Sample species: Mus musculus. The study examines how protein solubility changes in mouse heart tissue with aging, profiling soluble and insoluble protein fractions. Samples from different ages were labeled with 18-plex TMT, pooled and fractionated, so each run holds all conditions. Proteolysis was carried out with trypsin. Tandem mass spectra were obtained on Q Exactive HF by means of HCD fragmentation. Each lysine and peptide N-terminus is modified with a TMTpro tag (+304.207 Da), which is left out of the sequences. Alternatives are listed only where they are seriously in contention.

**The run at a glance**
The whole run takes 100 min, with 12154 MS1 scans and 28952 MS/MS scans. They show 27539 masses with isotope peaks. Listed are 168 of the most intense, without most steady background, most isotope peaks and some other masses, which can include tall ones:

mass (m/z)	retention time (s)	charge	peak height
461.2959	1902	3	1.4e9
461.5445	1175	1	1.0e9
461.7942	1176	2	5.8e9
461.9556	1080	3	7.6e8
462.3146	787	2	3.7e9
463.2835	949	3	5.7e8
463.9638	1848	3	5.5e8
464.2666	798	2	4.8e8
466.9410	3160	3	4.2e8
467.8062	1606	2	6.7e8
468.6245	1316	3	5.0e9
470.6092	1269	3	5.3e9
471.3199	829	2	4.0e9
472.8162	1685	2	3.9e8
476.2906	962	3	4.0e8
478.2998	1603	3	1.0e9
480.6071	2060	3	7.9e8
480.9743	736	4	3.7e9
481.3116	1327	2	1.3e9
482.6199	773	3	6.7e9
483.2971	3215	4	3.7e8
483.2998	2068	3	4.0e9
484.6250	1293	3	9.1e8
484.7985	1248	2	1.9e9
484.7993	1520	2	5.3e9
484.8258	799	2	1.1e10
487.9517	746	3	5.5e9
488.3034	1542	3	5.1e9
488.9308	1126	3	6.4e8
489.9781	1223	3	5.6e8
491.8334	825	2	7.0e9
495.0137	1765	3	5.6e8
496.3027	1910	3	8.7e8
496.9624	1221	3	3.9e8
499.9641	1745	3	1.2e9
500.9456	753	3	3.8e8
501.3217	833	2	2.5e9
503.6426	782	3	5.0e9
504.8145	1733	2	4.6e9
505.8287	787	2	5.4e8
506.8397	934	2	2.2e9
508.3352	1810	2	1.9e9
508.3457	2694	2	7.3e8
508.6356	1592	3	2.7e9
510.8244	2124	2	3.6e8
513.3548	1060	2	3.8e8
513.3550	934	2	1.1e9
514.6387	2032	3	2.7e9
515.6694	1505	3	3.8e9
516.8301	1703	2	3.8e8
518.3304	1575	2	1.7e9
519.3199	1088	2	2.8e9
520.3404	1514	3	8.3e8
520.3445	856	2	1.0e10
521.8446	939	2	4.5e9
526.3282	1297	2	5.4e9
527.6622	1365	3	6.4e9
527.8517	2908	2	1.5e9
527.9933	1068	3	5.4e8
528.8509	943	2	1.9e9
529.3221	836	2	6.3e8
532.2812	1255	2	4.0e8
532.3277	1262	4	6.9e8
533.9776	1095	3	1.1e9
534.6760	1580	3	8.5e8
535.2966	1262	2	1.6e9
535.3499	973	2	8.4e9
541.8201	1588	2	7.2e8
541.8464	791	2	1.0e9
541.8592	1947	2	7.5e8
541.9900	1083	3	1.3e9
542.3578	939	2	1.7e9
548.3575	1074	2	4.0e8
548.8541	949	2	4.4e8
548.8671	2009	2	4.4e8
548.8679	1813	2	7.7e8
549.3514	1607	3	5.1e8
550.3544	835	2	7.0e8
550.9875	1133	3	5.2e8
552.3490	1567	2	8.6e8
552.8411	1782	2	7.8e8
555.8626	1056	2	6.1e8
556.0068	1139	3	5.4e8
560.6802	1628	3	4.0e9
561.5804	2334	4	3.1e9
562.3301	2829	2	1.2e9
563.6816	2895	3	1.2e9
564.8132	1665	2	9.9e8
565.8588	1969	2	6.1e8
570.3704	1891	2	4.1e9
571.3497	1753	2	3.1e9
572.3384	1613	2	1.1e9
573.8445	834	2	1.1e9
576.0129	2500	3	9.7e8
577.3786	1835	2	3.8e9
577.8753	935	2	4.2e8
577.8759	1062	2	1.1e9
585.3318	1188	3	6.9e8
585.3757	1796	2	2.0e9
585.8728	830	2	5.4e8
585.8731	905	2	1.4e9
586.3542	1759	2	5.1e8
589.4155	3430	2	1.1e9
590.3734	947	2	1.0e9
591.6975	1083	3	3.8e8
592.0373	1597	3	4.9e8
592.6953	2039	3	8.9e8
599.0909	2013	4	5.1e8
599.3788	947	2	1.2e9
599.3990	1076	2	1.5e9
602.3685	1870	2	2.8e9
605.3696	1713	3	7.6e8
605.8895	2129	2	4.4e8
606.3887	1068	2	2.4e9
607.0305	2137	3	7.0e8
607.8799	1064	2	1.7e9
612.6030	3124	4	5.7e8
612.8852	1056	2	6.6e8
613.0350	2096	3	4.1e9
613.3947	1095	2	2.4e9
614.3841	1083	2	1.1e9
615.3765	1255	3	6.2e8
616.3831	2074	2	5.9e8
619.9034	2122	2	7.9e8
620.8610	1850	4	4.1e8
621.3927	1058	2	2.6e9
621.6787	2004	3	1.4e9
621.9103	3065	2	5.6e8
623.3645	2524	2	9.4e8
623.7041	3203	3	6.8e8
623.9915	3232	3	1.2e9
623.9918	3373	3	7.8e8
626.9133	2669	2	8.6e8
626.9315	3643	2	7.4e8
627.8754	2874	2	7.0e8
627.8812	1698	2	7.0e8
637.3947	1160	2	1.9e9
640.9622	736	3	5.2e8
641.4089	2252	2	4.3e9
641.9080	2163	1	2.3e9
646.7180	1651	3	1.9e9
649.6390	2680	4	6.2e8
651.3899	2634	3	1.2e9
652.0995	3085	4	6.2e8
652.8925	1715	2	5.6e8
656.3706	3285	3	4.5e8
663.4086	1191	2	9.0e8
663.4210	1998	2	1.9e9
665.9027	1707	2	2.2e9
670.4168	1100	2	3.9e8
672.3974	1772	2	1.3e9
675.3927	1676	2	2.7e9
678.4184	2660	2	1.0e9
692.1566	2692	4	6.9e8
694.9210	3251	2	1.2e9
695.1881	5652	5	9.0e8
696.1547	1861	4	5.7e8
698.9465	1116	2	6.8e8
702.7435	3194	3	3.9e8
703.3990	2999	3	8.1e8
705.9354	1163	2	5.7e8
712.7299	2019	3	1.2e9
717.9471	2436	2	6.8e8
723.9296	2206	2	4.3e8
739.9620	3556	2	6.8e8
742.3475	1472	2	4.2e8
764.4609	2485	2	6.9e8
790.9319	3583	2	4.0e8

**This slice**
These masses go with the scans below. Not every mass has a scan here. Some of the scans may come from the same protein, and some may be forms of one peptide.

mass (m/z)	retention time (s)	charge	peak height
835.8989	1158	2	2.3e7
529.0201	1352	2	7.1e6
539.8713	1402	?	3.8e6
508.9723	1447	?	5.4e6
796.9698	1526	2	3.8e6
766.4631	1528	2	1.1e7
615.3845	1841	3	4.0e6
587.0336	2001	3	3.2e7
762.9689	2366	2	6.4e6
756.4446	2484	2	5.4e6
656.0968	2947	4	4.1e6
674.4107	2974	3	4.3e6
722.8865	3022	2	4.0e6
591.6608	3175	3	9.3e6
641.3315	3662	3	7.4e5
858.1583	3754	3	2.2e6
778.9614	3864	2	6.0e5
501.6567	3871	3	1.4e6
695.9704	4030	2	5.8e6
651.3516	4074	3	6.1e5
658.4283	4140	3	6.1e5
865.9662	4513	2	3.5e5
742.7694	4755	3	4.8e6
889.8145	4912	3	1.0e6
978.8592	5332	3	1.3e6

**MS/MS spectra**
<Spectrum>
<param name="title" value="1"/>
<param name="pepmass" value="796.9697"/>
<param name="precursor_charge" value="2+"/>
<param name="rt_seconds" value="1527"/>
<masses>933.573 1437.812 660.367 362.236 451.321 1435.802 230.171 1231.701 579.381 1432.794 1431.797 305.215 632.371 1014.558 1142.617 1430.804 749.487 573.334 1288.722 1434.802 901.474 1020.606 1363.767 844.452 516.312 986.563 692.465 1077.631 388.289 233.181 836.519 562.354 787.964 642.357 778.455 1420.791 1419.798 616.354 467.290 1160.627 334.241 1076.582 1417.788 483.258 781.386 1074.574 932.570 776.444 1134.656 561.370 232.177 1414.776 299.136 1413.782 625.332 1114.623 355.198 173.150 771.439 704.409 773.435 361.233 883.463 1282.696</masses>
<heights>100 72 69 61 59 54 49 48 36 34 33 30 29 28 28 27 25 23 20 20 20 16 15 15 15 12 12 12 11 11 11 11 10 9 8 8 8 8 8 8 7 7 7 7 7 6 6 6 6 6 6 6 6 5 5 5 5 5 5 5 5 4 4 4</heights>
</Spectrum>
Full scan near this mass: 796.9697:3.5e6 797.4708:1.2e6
Putative peptide: GPGGSPSGLQK, probability 0.99
Protein: Protein phosphatase 1 regulatory subunit 14A (Ppp1r14a, Q91VC7)
Matched peaks: y1 451.321; y2 579.381; y3 692.465; y4 749.487; y5 836.519; y6 933.573; y6^2+ 467.290; y7 1020.606; y8 1077.631; y9 1134.656; y10 1231.701; y10^2+ 616.354; b1 362.236; b3 516.312; b4 573.334; b5 660.367; b7 844.452; b8 901.474; b9 1014.558; b10 1142.617; y2-H2O 561.370; y2-NH3 562.354; b5-H2O 642.357; b8-H2O 883.463; a1 334.241; a5 632.371; a9 986.563; a10 1114.623; p-H2O^2+ 787.964; PGGS internal 299.136; PSGL internal 355.198; PSGLQ internal 483.258; intact tag 305.215

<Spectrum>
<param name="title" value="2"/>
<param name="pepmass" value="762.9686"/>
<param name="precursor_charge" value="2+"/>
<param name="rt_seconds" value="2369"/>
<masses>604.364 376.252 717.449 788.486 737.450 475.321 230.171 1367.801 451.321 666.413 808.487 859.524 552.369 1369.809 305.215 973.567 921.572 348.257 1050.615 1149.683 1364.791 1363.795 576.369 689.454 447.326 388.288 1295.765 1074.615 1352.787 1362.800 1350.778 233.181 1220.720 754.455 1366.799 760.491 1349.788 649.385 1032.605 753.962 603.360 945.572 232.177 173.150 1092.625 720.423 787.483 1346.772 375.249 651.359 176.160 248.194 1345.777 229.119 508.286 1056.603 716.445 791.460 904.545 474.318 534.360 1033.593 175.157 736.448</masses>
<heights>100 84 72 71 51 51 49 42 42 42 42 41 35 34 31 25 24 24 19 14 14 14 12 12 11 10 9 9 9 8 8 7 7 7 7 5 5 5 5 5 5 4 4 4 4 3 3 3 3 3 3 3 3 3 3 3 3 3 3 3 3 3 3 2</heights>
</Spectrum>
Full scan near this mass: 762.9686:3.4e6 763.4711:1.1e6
Putative peptide: AVELAANTK, probability 0.99
Protein: Transketolase (Tkt, P40142)
Matched peaks: y1 451.321; y2 552.369; y3 666.413; y4 737.450; y5 808.487; y6 921.572; y7 1050.615; y8 1149.683; b1 376.252; b2 475.321; b3 604.364; b4 717.449; b5 788.486; b6 859.524; b7 973.567; b8 1074.615; y2-H2O 534.360; y3-NH3 649.385; y4-NH3 720.423; y5-NH3 791.460; y6-NH3 904.545; y7-H2O 1032.605; y7-NH3 1033.593; b8-H2O 1056.603; a1 348.257; a2 447.326; a3 576.369; a4 689.454; a5 760.491; a7 945.572; p-H2O^2+ 753.962; p-NH3^2+ 754.455; VE internal 229.119; intact tag 305.215

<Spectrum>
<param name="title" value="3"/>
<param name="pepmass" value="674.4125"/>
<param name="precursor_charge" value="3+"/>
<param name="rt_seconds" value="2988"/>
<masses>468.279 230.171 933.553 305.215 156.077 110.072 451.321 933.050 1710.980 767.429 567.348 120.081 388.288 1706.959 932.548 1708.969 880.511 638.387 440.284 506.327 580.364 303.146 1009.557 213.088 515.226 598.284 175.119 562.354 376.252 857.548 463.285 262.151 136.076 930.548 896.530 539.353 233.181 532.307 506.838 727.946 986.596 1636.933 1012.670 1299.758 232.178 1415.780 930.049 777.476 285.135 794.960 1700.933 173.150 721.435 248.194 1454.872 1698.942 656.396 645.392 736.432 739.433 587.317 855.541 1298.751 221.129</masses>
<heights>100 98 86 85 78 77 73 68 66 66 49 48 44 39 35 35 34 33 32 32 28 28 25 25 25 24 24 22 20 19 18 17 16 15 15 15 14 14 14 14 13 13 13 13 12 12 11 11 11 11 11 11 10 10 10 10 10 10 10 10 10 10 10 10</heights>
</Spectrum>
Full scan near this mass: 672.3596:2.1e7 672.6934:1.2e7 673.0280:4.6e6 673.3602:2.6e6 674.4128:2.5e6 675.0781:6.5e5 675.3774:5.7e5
Putative peptide: YVAEIEKEK, probability 0.99
Protein: Proteasome subunit alpha type-7 (Psma7, Q9Z2U0)
Matched peaks: y1 451.321; y2 580.364; y3 1012.670; y3^2+ 506.838; y7 1454.872; y7^2+ 727.946; y8^2+ 777.476; b1 468.279; b2 567.348; b3 638.387; b4 767.429; b5 880.511; b6 1009.557; b7^2+ 721.435; y2-H2O 562.354; a1 440.284; a2 539.353; a4 739.433; imm(Y) 136.076; intact tag 305.215

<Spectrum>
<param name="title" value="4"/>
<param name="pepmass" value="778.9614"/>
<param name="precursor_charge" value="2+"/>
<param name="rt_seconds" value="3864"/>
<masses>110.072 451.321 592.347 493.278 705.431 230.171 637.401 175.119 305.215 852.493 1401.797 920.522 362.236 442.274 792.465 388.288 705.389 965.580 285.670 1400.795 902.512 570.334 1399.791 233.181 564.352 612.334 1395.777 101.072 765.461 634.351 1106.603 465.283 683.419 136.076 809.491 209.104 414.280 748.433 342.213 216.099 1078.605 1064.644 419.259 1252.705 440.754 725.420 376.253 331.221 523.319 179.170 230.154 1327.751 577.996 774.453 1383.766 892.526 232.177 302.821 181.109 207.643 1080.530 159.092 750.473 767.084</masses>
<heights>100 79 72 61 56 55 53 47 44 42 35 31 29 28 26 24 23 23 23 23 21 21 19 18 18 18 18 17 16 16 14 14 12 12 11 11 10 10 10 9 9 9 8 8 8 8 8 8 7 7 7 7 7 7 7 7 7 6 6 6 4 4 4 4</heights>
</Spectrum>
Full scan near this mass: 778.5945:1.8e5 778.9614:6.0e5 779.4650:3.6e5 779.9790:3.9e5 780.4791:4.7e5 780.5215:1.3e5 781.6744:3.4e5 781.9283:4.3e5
Putative peptide: GMVLSQWK, probability 0.99
Protein: F-box only protein 40 (Fbxo40, P62932)
Matched peaks: y1 451.321; y2 637.401; y3 765.461; y4 852.493; y5 965.580; y6 1064.644; b1 362.236; b2 493.278; b3 592.347; b4 705.431; b5 792.465; b6 920.522; b7 1106.603; y3-NH3 748.433; b5-H2O 774.453; b6-H2O 902.512; a2 465.283; a3 564.352; a6 892.526; a7 1078.605; SQ internal 216.099; imm(Q) 101.072; imm(W) 159.092; intact tag 305.215

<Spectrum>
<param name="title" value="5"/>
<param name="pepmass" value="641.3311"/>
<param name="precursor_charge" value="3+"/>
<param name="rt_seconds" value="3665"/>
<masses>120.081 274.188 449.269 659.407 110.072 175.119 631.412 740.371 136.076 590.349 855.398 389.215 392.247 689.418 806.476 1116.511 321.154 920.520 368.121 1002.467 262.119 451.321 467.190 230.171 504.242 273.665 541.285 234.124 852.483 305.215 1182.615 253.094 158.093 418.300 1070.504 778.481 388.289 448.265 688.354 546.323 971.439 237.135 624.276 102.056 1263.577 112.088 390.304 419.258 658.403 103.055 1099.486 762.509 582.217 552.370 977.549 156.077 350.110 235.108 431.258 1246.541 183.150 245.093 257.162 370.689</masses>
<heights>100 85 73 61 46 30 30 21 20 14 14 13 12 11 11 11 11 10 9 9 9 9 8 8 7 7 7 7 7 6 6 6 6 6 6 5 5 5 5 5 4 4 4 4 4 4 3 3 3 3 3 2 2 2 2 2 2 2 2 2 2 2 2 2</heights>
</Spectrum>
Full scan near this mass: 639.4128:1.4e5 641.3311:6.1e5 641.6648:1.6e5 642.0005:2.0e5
Putative peptide: SGPLFNFDVHDDVR, probability 0.99
Protein: Protein FAM50A (Fam50a, Q9WV03)
Matched peaks: y1 175.119; y2 274.188; y3 389.215; y4 504.242; y5^2+ 321.154; y6 740.371; y6^2+ 370.689; y7 855.398; y8 1002.467; y9 1116.511; y10 1263.577; b1 392.247; b2 449.269; b3 546.323; b4 659.407; b5 806.476; b6 920.520; b8 1182.615; y1-NH3 158.093; y2-NH3 257.162; y5-NH3 624.276; y9-NH3 1099.486; b2-H2O 431.258; a4 631.412; a5 778.481; FN-CO internal 234.124; VH internal 237.135; HD internal 253.094; FN internal 262.119; HDD internal 368.121; DVHD internal 467.190; imm(H) 110.072; imm(R-NH3) 112.088; imm(F) 120.081; intact tag 305.215

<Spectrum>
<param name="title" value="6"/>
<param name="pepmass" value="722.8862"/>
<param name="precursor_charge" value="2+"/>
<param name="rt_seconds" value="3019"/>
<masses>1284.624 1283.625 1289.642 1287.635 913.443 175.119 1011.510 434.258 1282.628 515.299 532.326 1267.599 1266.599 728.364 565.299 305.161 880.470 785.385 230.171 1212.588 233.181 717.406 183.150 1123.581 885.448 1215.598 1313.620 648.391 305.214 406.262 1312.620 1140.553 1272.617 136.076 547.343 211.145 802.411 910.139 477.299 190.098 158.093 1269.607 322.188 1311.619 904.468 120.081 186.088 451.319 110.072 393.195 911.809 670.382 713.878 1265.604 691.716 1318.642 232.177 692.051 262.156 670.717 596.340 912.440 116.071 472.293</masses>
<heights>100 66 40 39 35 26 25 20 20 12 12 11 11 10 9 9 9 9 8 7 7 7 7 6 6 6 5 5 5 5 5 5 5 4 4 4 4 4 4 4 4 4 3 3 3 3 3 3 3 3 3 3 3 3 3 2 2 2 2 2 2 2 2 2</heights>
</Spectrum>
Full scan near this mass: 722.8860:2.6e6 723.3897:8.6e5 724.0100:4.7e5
Putative peptide: EMYGQPIFR, probability 0.99
Protein: Sodium/calcium exchanger 1 (Slc8a1, P70414)
Matched peaks: y1 175.119; y2 322.188; y4 532.326; y6 717.406; y7 880.470; y8 1011.510; b1 434.258; b2 565.299; b3 728.364; b4 785.385; b5 913.443; b7 1123.581; y1-NH3 158.093; y2-NH3 305.161; y4-NH3 515.299; a1 406.262; a5 885.448; p-H2O^2+ 713.878; imm(F) 120.081; imm(Y) 136.076; intact tag 305.214

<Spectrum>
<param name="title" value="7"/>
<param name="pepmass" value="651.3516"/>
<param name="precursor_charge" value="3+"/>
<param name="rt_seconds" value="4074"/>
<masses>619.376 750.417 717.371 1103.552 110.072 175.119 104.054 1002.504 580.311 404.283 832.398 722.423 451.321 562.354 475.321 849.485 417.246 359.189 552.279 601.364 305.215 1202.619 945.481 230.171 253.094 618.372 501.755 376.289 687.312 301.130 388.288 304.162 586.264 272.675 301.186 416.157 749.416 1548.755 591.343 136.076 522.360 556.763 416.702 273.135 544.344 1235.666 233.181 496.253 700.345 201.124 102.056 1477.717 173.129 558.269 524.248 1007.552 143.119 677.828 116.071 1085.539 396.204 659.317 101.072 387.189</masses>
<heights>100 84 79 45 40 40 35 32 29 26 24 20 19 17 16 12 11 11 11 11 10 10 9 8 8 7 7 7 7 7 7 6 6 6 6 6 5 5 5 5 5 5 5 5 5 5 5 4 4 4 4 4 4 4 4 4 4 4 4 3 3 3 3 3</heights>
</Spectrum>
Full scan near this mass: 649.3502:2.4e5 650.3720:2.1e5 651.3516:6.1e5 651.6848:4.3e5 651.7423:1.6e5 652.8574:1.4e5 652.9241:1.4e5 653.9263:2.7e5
Putative peptide: VASGMVTGLDHYIER, probability 0.99
Protein: KN motif and ankyrin repeat domains 1 (Kank1, E9Q238)
Matched peaks: y1 175.119; y2 304.162; y3 417.246; y4 580.311; y5 717.371; y5^2+ 359.189; y6 832.398; y6^2+ 416.702; y7 945.481; y8 1002.504; y8^2+ 501.755; y9 1103.552; y9^2+ 552.279; y10 1202.619; y13 1477.717; y14 1548.755; b1 404.283; b2 475.321; b3 562.354; b4 619.376; b5 750.417; b6 849.485; b8 1007.552; b10 1235.666; y5-NH3 700.345; y9-H2O 1085.539; b3-H2O 544.344; b4-H2O 601.364; a1 376.289; a5 722.423; VT-CO internal 173.129; VT internal 201.124; DH internal 253.094; HY-CO internal 273.135; HY internal 301.130; TGLD internal 387.189; DHY internal 416.157; imm(E) 102.056; imm(M) 104.054; imm(H) 110.072; imm(Y) 136.076; intact tag 305.215

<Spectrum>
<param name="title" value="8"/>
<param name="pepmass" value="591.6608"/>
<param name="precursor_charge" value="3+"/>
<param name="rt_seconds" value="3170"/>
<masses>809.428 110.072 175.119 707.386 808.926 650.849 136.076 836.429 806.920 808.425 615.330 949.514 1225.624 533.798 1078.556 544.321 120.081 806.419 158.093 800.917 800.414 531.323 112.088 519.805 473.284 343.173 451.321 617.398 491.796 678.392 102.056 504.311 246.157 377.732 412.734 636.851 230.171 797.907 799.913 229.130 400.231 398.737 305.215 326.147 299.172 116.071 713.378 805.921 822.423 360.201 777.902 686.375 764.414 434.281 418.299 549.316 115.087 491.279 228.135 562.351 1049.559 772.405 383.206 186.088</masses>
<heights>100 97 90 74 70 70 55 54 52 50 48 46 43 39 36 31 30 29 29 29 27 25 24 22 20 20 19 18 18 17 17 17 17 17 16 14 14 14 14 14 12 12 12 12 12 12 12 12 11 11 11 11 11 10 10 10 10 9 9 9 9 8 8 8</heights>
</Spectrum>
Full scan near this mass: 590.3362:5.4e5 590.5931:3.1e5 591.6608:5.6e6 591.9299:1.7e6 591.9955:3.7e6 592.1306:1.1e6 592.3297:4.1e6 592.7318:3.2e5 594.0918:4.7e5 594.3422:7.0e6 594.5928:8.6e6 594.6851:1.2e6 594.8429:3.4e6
Putative peptide: SRFELEYALNAR, probability 0.99
Protein: Serine/threonine-protein kinase TNNI3K (Tnni3k, Q5GIG6)
Matched peaks: y1 175.119; y2 246.157; y3 360.201; y4 473.284; y5 544.321; y6 707.386; y7 836.429; y8 949.514; y9 1078.556; y10 1225.624; b4^2+ 412.734; b6^2+ 533.798; b7^2+ 615.330; b8^2+ 650.849; b10^2+ 764.414; y1-NH3 158.093; y2-NH3 229.130; y3-NH3 343.173; b2-NH3 531.323; b3-NH3 678.392; b6-NH3 1049.559; NA internal 186.088; LN internal 228.135; ALN internal 299.172; imm(E) 102.056; imm(R-NH3) 112.088; imm(F) 120.081; imm(Y) 136.076; intact tag 305.215

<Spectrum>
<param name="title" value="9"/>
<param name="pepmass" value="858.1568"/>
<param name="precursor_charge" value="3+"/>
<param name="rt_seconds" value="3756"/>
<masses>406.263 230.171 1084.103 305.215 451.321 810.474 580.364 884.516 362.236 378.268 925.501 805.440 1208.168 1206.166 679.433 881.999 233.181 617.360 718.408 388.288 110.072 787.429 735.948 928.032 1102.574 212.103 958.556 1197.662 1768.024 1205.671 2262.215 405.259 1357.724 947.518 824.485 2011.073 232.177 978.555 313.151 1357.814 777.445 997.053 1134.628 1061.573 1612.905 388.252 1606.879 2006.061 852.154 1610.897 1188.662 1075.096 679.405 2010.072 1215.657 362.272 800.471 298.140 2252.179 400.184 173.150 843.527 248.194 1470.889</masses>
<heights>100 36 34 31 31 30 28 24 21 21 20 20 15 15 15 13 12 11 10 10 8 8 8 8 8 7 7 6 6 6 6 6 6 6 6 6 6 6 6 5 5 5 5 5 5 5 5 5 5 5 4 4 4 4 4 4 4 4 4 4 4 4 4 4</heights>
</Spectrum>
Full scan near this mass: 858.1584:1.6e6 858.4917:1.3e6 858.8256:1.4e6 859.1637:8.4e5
Putative peptide: TPNTSPAELKDMVEK, probability 0.99
Protein: Vitamin D-binding protein (Gc, P21614)
Matched peaks: y1 451.321; y2 580.364; y3 679.433; y4 810.474; y5 925.501; y6 1357.814; y6^2+ 679.405; y7 1470.889; y7^2+ 735.948; y8^2+ 800.471; y10 1768.024; y10^2+ 884.516; y11^2+ 928.032; y12^2+ 978.555; y14^2+ 1084.103; b1 406.263; b3 617.360; b4 718.408; b5 805.440; b8 1102.574; b9 1215.657; b10^2+ 824.485; b11^2+ 881.999; b12^2+ 947.518; b13^2+ 997.053; b14^2+ 1061.573; y14-H2O^2+ 1075.096; b5-H2O 787.429; a1 378.268; a5 777.445; p-H2O^3+ 852.154; PN internal 212.103; PAE internal 298.140; PNT internal 313.151; PNTS internal 400.184; PAELK internal 843.527; PAELKD internal 958.556; intact tag 305.215

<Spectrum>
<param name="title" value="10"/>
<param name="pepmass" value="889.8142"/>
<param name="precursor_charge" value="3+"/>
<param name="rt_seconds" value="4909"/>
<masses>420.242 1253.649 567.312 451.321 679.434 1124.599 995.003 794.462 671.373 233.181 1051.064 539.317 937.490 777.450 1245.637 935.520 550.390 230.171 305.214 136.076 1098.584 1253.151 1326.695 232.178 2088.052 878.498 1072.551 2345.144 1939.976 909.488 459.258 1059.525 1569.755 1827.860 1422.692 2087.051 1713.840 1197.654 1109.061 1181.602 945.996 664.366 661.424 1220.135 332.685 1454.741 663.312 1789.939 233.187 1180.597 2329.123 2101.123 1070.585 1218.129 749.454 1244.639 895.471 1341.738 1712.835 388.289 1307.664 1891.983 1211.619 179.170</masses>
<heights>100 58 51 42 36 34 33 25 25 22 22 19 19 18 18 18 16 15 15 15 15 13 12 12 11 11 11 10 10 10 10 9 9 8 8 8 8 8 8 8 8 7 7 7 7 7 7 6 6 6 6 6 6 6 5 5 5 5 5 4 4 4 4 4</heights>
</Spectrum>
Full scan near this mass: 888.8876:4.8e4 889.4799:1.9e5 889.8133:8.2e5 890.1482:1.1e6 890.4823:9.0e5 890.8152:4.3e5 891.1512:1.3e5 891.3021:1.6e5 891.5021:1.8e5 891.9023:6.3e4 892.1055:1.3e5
Putative peptide: DFPLTGYVELRYDDEVK, probability 0.99
Protein: NADH dehydrogenase [ubiquinone] iron-sulfur protein 3, mitochondrial (Ndufs3, Q9DCT2)
Matched peaks: y1 451.321; y2 550.390; y3 679.434; y4 794.462; y5 909.488; y6 1072.551; y8 1341.738; y8^2+ 671.373; y12 1789.939; y12^2+ 895.471; y13^2+ 945.996; y15 2101.123; y15^2+ 1051.064; y16^2+ 1124.599; b1 420.242; b2 567.312; b3 664.366; b4 777.450; b5 878.498; b6 935.520; b7 1098.584; b8 1197.654; b9 1326.695; b13^2+ 937.490; b14^2+ 995.003; b15^2+ 1059.525; b16^2+ 1109.061; y3-H2O 661.424; y7-NH3 1211.619; a2 539.317; a4 749.454; a7 1070.585; FPLT internal 459.258; imm(Y) 136.076; intact tag 305.214

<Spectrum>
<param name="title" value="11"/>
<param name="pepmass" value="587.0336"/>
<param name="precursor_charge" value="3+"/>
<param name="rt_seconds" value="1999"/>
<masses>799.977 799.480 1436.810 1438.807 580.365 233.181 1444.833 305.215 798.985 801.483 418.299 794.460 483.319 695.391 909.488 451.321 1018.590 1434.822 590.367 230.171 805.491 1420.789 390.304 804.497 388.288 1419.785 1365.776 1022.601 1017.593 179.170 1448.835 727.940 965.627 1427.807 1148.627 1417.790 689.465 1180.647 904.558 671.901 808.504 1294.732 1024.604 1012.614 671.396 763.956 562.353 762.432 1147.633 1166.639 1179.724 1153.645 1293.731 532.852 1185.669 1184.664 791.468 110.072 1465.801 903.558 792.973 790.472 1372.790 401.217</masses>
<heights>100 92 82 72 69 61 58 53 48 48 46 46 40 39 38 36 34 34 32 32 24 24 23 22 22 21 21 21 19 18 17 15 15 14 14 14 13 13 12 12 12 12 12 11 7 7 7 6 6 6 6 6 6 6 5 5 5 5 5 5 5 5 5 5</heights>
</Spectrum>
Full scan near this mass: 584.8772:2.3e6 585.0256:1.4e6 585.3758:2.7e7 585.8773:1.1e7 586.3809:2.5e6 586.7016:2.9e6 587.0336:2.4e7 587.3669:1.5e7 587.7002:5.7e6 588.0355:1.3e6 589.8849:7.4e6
Putative peptide: IKDVDEK, probability 0.99
Protein: Serine protease HTRA1 (Htra1, Q9R118)
Matched peaks: y1 451.321; y2 580.365; y3 695.391; y4 794.460; y5 909.488; y6^2+ 671.396; b1 418.299; b3 965.627; b3^2+ 483.319; b4^2+ 532.852; b5 1179.724; b5^2+ 590.367; y2-H2O 562.353; a1 390.304; KDVD internal 762.432; intact tag 305.215

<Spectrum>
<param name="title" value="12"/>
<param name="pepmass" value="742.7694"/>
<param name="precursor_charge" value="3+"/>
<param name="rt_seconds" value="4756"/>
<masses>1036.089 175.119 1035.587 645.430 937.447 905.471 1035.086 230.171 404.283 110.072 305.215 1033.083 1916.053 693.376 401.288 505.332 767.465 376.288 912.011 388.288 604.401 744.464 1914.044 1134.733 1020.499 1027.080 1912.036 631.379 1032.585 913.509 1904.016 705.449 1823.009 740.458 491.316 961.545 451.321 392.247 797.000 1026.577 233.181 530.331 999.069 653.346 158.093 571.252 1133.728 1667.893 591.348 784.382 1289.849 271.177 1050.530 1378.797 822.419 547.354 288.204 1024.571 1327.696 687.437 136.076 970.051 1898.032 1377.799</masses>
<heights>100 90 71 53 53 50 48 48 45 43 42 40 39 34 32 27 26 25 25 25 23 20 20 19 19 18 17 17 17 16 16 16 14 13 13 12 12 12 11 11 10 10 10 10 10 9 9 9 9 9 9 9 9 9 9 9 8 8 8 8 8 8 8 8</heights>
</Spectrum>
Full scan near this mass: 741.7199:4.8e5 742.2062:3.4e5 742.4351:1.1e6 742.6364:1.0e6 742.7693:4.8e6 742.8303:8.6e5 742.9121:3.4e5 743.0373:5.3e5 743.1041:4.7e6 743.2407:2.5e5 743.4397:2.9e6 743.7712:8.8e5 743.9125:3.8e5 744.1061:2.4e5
Putative peptide: VSSDEDLKLTELLR, probability 0.99
Protein: Sorting nexin-5 (Snx5, Q9D8U8)
Matched peaks: y1 175.119; y2 288.204; y3 401.288; y4 530.331; y5 631.379; y6 744.464; y8 1289.849; y8^2+ 645.430; y10^2+ 767.465; y13 1823.009; y13^2+ 912.011; b1 404.283; b2 491.316; b4 693.376; b5 822.419; b6 937.447; b7 1050.530; b11^2+ 913.509; b12^2+ 970.051; y1-NH3 158.093; y2-NH3 271.177; b12-NH3^2+ 961.545; a1 376.288; intact tag 305.215

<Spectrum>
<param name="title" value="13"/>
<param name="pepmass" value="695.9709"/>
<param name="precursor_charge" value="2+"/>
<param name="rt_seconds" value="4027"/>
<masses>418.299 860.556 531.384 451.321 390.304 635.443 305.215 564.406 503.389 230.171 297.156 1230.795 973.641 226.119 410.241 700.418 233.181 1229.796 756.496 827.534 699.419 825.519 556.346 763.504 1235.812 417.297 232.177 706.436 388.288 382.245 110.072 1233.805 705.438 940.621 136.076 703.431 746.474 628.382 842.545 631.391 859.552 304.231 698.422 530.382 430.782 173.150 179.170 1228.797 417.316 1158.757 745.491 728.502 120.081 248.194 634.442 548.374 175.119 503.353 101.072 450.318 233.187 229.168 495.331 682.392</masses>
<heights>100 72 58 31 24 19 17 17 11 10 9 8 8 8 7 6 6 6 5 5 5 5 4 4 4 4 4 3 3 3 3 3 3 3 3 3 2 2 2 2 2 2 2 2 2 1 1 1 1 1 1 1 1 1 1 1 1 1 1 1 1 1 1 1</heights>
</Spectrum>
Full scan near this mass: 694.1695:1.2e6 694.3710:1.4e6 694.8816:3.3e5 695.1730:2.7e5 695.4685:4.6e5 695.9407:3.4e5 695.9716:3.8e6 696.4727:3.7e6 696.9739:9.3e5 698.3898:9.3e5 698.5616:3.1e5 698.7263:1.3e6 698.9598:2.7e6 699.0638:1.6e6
Putative peptide: LIPQALK, probability 0.99
Protein: Metalloendopeptidase OMA1, mitochondrial (Oma1, Q9D8H7)
Matched peaks: y1 451.321; y2 564.406; y3 635.443; y4 763.504; y5 860.556; y5^2+ 430.782; y6 973.641; b1 418.299; b2 531.384; b4 756.496; b5 827.534; b6 940.621; y4-H2O 745.491; y4-NH3 746.474; a1 390.304; a2 503.389; a4 728.502; PQ internal 226.119; PQA internal 297.156; IPQA internal 410.241; imm(Q) 101.072; intact tag 305.215

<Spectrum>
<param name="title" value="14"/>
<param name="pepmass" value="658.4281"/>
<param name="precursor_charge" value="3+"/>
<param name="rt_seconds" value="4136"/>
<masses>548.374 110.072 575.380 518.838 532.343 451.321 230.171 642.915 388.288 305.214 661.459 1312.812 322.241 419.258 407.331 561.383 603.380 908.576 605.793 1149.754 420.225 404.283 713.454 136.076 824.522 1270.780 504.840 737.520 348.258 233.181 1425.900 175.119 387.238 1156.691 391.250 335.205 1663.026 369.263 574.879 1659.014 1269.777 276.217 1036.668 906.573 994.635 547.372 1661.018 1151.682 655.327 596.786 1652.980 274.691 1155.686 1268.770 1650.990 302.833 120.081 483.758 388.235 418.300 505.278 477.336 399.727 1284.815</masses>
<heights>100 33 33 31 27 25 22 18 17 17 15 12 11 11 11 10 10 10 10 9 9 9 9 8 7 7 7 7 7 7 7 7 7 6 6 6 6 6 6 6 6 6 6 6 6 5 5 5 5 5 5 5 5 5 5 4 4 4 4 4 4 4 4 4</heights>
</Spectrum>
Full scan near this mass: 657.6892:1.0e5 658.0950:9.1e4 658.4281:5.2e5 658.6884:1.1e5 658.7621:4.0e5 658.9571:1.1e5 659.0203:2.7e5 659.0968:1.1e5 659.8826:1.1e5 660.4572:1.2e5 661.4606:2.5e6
Putative peptide: KIGELYLPK, probability 0.99
Protein: Serine protease inhibitor A3M (Serpina3m, Q03734)
Matched peaks: y1 451.321; y2 548.374; y2^2+ 274.691; y3 661.459; y4 824.522; b1 737.520; b1^2+ 369.263; b4 1036.668; b4^2+ 518.838; b5 1149.754; b5^2+ 575.380; b6 1312.812; b7 1425.900; b7^2+ 713.454; a6 1284.815; imm(Y) 136.076; intact tag 305.214

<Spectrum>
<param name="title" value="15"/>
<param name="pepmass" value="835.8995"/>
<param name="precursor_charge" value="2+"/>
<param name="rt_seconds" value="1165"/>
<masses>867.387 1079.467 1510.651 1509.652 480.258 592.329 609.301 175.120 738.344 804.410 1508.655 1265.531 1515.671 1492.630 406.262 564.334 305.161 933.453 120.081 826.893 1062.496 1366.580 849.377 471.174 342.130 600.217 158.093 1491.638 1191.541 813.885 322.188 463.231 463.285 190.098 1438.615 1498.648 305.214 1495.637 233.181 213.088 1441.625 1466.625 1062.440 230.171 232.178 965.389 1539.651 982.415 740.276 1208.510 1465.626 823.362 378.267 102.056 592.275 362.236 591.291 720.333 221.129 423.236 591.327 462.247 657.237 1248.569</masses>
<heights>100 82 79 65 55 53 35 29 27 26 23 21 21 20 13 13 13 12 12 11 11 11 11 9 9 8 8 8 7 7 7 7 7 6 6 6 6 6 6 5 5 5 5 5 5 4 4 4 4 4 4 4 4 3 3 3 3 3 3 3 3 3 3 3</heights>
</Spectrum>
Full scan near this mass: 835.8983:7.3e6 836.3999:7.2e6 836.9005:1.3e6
Putative peptide: TGEPDEEEGTFR, probability 0.99
Protein: Phospholemman (Fxyd1, Q9Z239)
Matched peaks: y1 175.120; y2 322.188; y3 423.236; y4 480.258; y5 609.301; y6 738.344; y7 867.387; y8 982.415; y9 1079.467; y10 1208.510; y11 1265.531; b1 406.262; b2 463.285; b3 592.329; b5 804.410; b6 933.453; b7 1062.496; b8 1191.541; b9 1248.569; y1-NH3 158.093; y2-NH3 305.161; y4-H2O 462.247; y4-NH3 463.231; y5-H2O 591.291; y5-NH3 592.275; y6-H2O 720.333; y7-H2O 849.377; y8-NH3 965.389; y9-NH3 1062.440; a1 378.267; a3 564.334; p-H2O^2+ 826.893; PD internal 213.088; EPD internal 342.130; EPDE internal 471.174; PDEEE internal 600.217; PDEEEG internal 657.237; imm(E) 102.056; imm(F) 120.081; intact tag 305.214

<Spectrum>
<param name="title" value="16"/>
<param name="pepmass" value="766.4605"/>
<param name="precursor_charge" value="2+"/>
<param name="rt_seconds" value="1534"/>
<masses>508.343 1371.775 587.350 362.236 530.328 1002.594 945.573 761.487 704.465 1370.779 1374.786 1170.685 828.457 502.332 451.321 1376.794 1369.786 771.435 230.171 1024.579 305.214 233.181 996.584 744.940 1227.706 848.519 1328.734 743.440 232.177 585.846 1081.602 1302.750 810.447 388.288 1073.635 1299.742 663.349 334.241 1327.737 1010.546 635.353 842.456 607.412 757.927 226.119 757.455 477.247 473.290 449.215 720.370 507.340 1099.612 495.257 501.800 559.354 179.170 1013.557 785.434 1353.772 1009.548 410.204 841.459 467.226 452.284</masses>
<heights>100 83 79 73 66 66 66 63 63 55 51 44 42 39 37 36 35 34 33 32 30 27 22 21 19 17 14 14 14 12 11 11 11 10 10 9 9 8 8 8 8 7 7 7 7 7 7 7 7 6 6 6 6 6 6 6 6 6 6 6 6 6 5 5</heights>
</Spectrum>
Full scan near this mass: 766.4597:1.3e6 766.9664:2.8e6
Putative peptide: GPAGPSGPVGK, probability 0.99
Protein: Collagen alpha-2(I) chain (Col1a2, Q01149)
Matched peaks: y1 451.321; y2 508.343; y3 607.412; y4 704.465; y5 761.487; y6 848.519; y7 945.573; y7^2+ 473.290; y8 1002.594; y8^2+ 501.800; y9 1073.635; y10 1170.685; y10^2+ 585.846; b1 362.236; b3 530.328; b4 587.350; b6 771.435; b7 828.457; b9 1024.579; b10 1081.602; b7-H2O 810.447; a1 334.241; a3 502.332; a4 559.354; a6 743.440; a9 996.584; p-H2O^2+ 757.455; PAG internal 226.119; PAGPS internal 410.204; PAGPSG internal 467.226; PSGPVG internal 495.257; intact tag 305.214

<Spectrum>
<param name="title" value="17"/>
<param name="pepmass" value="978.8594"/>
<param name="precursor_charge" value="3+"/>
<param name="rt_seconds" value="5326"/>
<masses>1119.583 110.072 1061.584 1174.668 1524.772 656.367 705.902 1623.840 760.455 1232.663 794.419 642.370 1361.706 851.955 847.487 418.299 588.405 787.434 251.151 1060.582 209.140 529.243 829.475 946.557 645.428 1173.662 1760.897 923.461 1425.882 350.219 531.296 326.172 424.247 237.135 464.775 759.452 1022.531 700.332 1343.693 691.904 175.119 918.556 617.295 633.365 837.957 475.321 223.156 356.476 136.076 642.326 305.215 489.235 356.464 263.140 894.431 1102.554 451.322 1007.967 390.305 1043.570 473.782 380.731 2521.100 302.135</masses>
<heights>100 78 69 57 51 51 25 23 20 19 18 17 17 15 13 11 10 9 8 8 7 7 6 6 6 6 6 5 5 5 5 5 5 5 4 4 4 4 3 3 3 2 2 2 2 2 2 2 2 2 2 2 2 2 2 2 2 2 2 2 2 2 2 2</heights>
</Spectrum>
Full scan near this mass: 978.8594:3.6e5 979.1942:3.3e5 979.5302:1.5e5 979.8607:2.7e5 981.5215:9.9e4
Putative peptide: LGLGDSVDLHVYEIPVEYQTVQR, probability 0.99
Protein: Pyroglutamyl-peptidase 1 (Pgpep1, Q9ESW8)
Matched peaks: y1 175.119; y6 794.419; y7 923.461; y8 1022.531; y9 1119.583; y10 1232.663; y11 1361.706; y12 1524.772; y13 1623.840; y14 1760.897; b1 418.299; b2 475.321; b3 588.405; b4 645.428; b5 760.455; b6 847.487; b7 946.557; b8 1061.584; b9 1174.668; b10^2+ 656.367; b11^2+ 705.902; b12^2+ 787.434; b13^2+ 851.955; y9-NH3 1102.554; y11-H2O 1343.693; b6-H2O 829.475; b8-H2O 1043.570; a1 390.305; a7 918.556; HV-CO internal 209.140; LH-CO internal 223.156; HV internal 237.135; LH internal 251.151; VY internal 263.140; DSV internal 302.135; PVE internal 326.172; LHV internal 350.219; PVEY internal 489.235; HVYE internal 529.243; PVEYQ internal 617.295; imm(H) 110.072; imm(Y) 136.076; intact tag 305.215

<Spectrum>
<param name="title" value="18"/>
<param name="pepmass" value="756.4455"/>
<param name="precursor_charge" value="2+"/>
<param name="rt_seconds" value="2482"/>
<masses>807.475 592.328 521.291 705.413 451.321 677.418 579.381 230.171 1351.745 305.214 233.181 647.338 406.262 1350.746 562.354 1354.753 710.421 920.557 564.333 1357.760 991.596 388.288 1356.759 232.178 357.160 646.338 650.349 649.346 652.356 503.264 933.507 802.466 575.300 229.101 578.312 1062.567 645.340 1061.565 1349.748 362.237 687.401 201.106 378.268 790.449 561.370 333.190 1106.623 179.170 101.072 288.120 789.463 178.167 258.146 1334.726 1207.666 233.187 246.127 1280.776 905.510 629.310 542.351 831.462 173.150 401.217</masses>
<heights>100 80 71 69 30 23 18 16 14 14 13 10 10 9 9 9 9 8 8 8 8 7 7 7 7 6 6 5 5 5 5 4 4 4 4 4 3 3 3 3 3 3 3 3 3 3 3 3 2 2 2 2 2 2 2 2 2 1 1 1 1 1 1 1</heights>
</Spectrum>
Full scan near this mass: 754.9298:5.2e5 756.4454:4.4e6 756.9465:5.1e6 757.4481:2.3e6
Putative peptide: TDALPMQK, probability 0.99
Protein: Metalloendopeptidase OMA1, mitochondrial (Oma1, Q9D8H7)
Matched peaks: y1 451.321; y2 579.381; y3 710.421; y4 807.475; y5 920.557; y6 991.596; y7 1106.623; b1 406.262; b2 521.291; b3 592.328; b4 705.413; b5 802.466; b6 933.507; b7 1061.565; y2-H2O 561.370; y2-NH3 562.354; y4-H2O 789.463; y4-NH3 790.449; b4-H2O 687.401; a1 378.268; a3 564.333; a4 677.418; a6 905.510; PM-CO internal 201.106; PM internal 229.101; PMQ internal 357.160; imm(Q) 101.072; intact tag 305.214; b7 isotope 1062.567

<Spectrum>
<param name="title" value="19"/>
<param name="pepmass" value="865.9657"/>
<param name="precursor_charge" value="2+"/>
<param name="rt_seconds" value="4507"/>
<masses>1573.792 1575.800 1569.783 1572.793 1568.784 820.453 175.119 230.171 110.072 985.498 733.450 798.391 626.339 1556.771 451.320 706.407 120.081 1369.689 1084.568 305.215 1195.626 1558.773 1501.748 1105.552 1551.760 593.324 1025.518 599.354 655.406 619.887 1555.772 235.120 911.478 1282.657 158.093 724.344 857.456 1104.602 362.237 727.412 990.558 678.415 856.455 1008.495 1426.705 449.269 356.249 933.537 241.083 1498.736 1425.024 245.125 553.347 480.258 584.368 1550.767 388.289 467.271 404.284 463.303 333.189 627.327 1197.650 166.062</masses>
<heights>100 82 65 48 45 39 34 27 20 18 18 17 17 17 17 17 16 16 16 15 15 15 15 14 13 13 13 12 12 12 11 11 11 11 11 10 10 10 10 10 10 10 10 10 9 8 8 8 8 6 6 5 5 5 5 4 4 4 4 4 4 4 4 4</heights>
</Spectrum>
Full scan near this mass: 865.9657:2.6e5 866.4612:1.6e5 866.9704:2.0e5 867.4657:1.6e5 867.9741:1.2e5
Putative peptide: GSSGLNLGNFFASR, probability 0.99
Protein: Peptidyl-glycine alpha-amidating monooxygenase (Pam, P97467)
Matched peaks: y1 175.119; y3 333.189; y4 480.258; y5 627.327; y7 798.391; y8 911.478; y9 1025.518; y11 1195.626; y12 1282.657; y13 1369.689; b1 362.237; b2 449.269; b4 593.324; b5 706.407; b6 820.453; b7 933.537; b8 990.558; b9 1104.602; y1-NH3 158.093; y2-NH3 245.125; y6-NH3 724.344; y9-NH3 1008.495; a5 678.415; p-NH3^2+ 857.456; imm(F) 120.081; intact tag 305.215

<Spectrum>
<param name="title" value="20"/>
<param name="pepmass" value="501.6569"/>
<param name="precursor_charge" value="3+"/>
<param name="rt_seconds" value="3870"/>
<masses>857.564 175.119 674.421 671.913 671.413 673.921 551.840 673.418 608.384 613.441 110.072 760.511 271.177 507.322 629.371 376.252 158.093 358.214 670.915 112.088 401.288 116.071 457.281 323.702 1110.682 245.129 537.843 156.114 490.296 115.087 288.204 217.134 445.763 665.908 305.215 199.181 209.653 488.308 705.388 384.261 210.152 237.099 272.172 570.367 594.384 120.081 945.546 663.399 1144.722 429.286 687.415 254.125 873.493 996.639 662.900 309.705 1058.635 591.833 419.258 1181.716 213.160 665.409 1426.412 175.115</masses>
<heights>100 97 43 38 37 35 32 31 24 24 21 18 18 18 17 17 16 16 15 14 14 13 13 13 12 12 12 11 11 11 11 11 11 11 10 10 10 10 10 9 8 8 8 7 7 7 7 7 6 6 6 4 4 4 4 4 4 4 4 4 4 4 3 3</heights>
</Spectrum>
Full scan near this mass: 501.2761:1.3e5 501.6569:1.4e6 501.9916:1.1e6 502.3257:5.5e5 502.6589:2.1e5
Putative peptide: ANRPFLVLIR, probability 0.99
Protein: Antithrombin-III (Serpinc1, P32261)
Matched peaks: y1 175.119; y2 288.204; y3 401.288; y5 613.441; y6 760.511; y7 857.564; y7^2+ 429.286; b1 376.252; b2 490.296; b3^2+ 323.702; b5^2+ 445.763; b7^2+ 551.840; b8^2+ 608.384; y1-NH3 158.093; y2-NH3 271.177; y3-NH3 384.261; y8-NH3 996.639; y9-NH3 1110.682; b3-NH3 629.371; b5-NH3 873.493; LV internal 213.160; PF-CO internal 217.134; PF internal 245.129; PFL internal 358.214; PFLV internal 457.281; PFLVL internal 570.367; imm(R-NH3) 112.088; imm(F) 120.081; intact tag 305.215

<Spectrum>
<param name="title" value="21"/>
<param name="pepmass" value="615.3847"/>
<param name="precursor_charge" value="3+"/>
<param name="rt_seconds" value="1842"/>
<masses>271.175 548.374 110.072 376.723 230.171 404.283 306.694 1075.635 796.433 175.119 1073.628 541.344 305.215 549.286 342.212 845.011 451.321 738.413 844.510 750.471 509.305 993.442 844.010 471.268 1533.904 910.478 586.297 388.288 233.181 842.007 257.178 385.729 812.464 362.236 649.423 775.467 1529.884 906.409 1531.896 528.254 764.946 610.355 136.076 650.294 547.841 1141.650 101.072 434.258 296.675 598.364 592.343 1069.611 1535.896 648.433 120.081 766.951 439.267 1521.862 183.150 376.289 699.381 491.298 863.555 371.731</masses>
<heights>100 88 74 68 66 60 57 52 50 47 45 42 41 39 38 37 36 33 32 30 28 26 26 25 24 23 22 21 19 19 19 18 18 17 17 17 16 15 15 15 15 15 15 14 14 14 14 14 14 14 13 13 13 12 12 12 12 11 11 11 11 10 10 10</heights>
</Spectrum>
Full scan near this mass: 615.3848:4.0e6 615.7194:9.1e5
Putative peptide: EDKITTPK, probability 0.99
Protein: AN1-type zinc finger protein 5 (Zfand5, O88878)
Matched peaks: y1 451.321; y2 548.374; y3 649.423; y4 750.471; y5 863.555; y6^2+ 648.433; b1 434.258; b2 549.286; b3^2+ 491.298; b4^2+ 547.841; b5^2+ 598.364; intact tag 305.215

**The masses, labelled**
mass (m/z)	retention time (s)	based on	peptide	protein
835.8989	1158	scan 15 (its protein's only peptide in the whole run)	TGEPDEEEGTFR	Fxyd1 (rests on one peptide)
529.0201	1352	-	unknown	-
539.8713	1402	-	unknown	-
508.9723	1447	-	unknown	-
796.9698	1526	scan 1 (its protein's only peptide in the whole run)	GPGGSPSGLQK	Ppp1r14a (rests on one peptide)
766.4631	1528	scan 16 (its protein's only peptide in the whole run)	GPAGPSGPVGK	Col1a2 (rests on one peptide)
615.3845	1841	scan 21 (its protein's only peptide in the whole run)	EDKITTPK	Zfand5 (rests on one peptide)
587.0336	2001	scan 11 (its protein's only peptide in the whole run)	IKDVDEK	Htra1 (rests on one peptide)
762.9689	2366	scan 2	AVELAANTK	Tkt
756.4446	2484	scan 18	TDALPMQK	Oma1
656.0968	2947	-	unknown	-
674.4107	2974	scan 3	YVAEIEKEK	Psma7
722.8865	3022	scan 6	EMYGQPIFR	Slc8a1
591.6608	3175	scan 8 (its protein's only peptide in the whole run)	SRFELEYALNAR	Tnni3k (rests on one peptide)
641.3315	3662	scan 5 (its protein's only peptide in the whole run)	SGPLFNFDVHDDVR	Fam50a (rests on one peptide)
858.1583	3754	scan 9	TPNTSPAELKDMVEK	Gc
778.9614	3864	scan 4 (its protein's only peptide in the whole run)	GMVLSQWK	Fbxo40 (rests on one peptide)
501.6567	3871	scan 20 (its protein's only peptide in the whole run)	ANRPFLVLIR	Serpinc1 (rests on one peptide)
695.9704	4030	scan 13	LIPQALK	Oma1
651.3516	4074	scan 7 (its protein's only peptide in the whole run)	VASGMVTGLDHYIER	Kank1 (rests on one peptide)
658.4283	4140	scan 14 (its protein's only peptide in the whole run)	KIGELYLPK	Serpina3m (rests on one peptide)
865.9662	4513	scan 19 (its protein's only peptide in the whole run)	GSSGLNLGNFFASR	Pam (rests on one peptide)
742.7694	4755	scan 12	VSSDEDLKLTELLR	Snx5
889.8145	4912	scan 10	DFPLTGYVELRYDDEVK	Ndufs3
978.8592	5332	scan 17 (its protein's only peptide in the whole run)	LGLGDSVDLHVYEIPVEYQTVQR	Pgpep1 (rests on one peptide)

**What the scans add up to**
- Scans 13 and 18: 2 peptides of Metalloendopeptidase OMA1, mitochondrial (Oma1, Q9D8H7). These scans cover residues 448-454 and 498-505 of its 521 residues.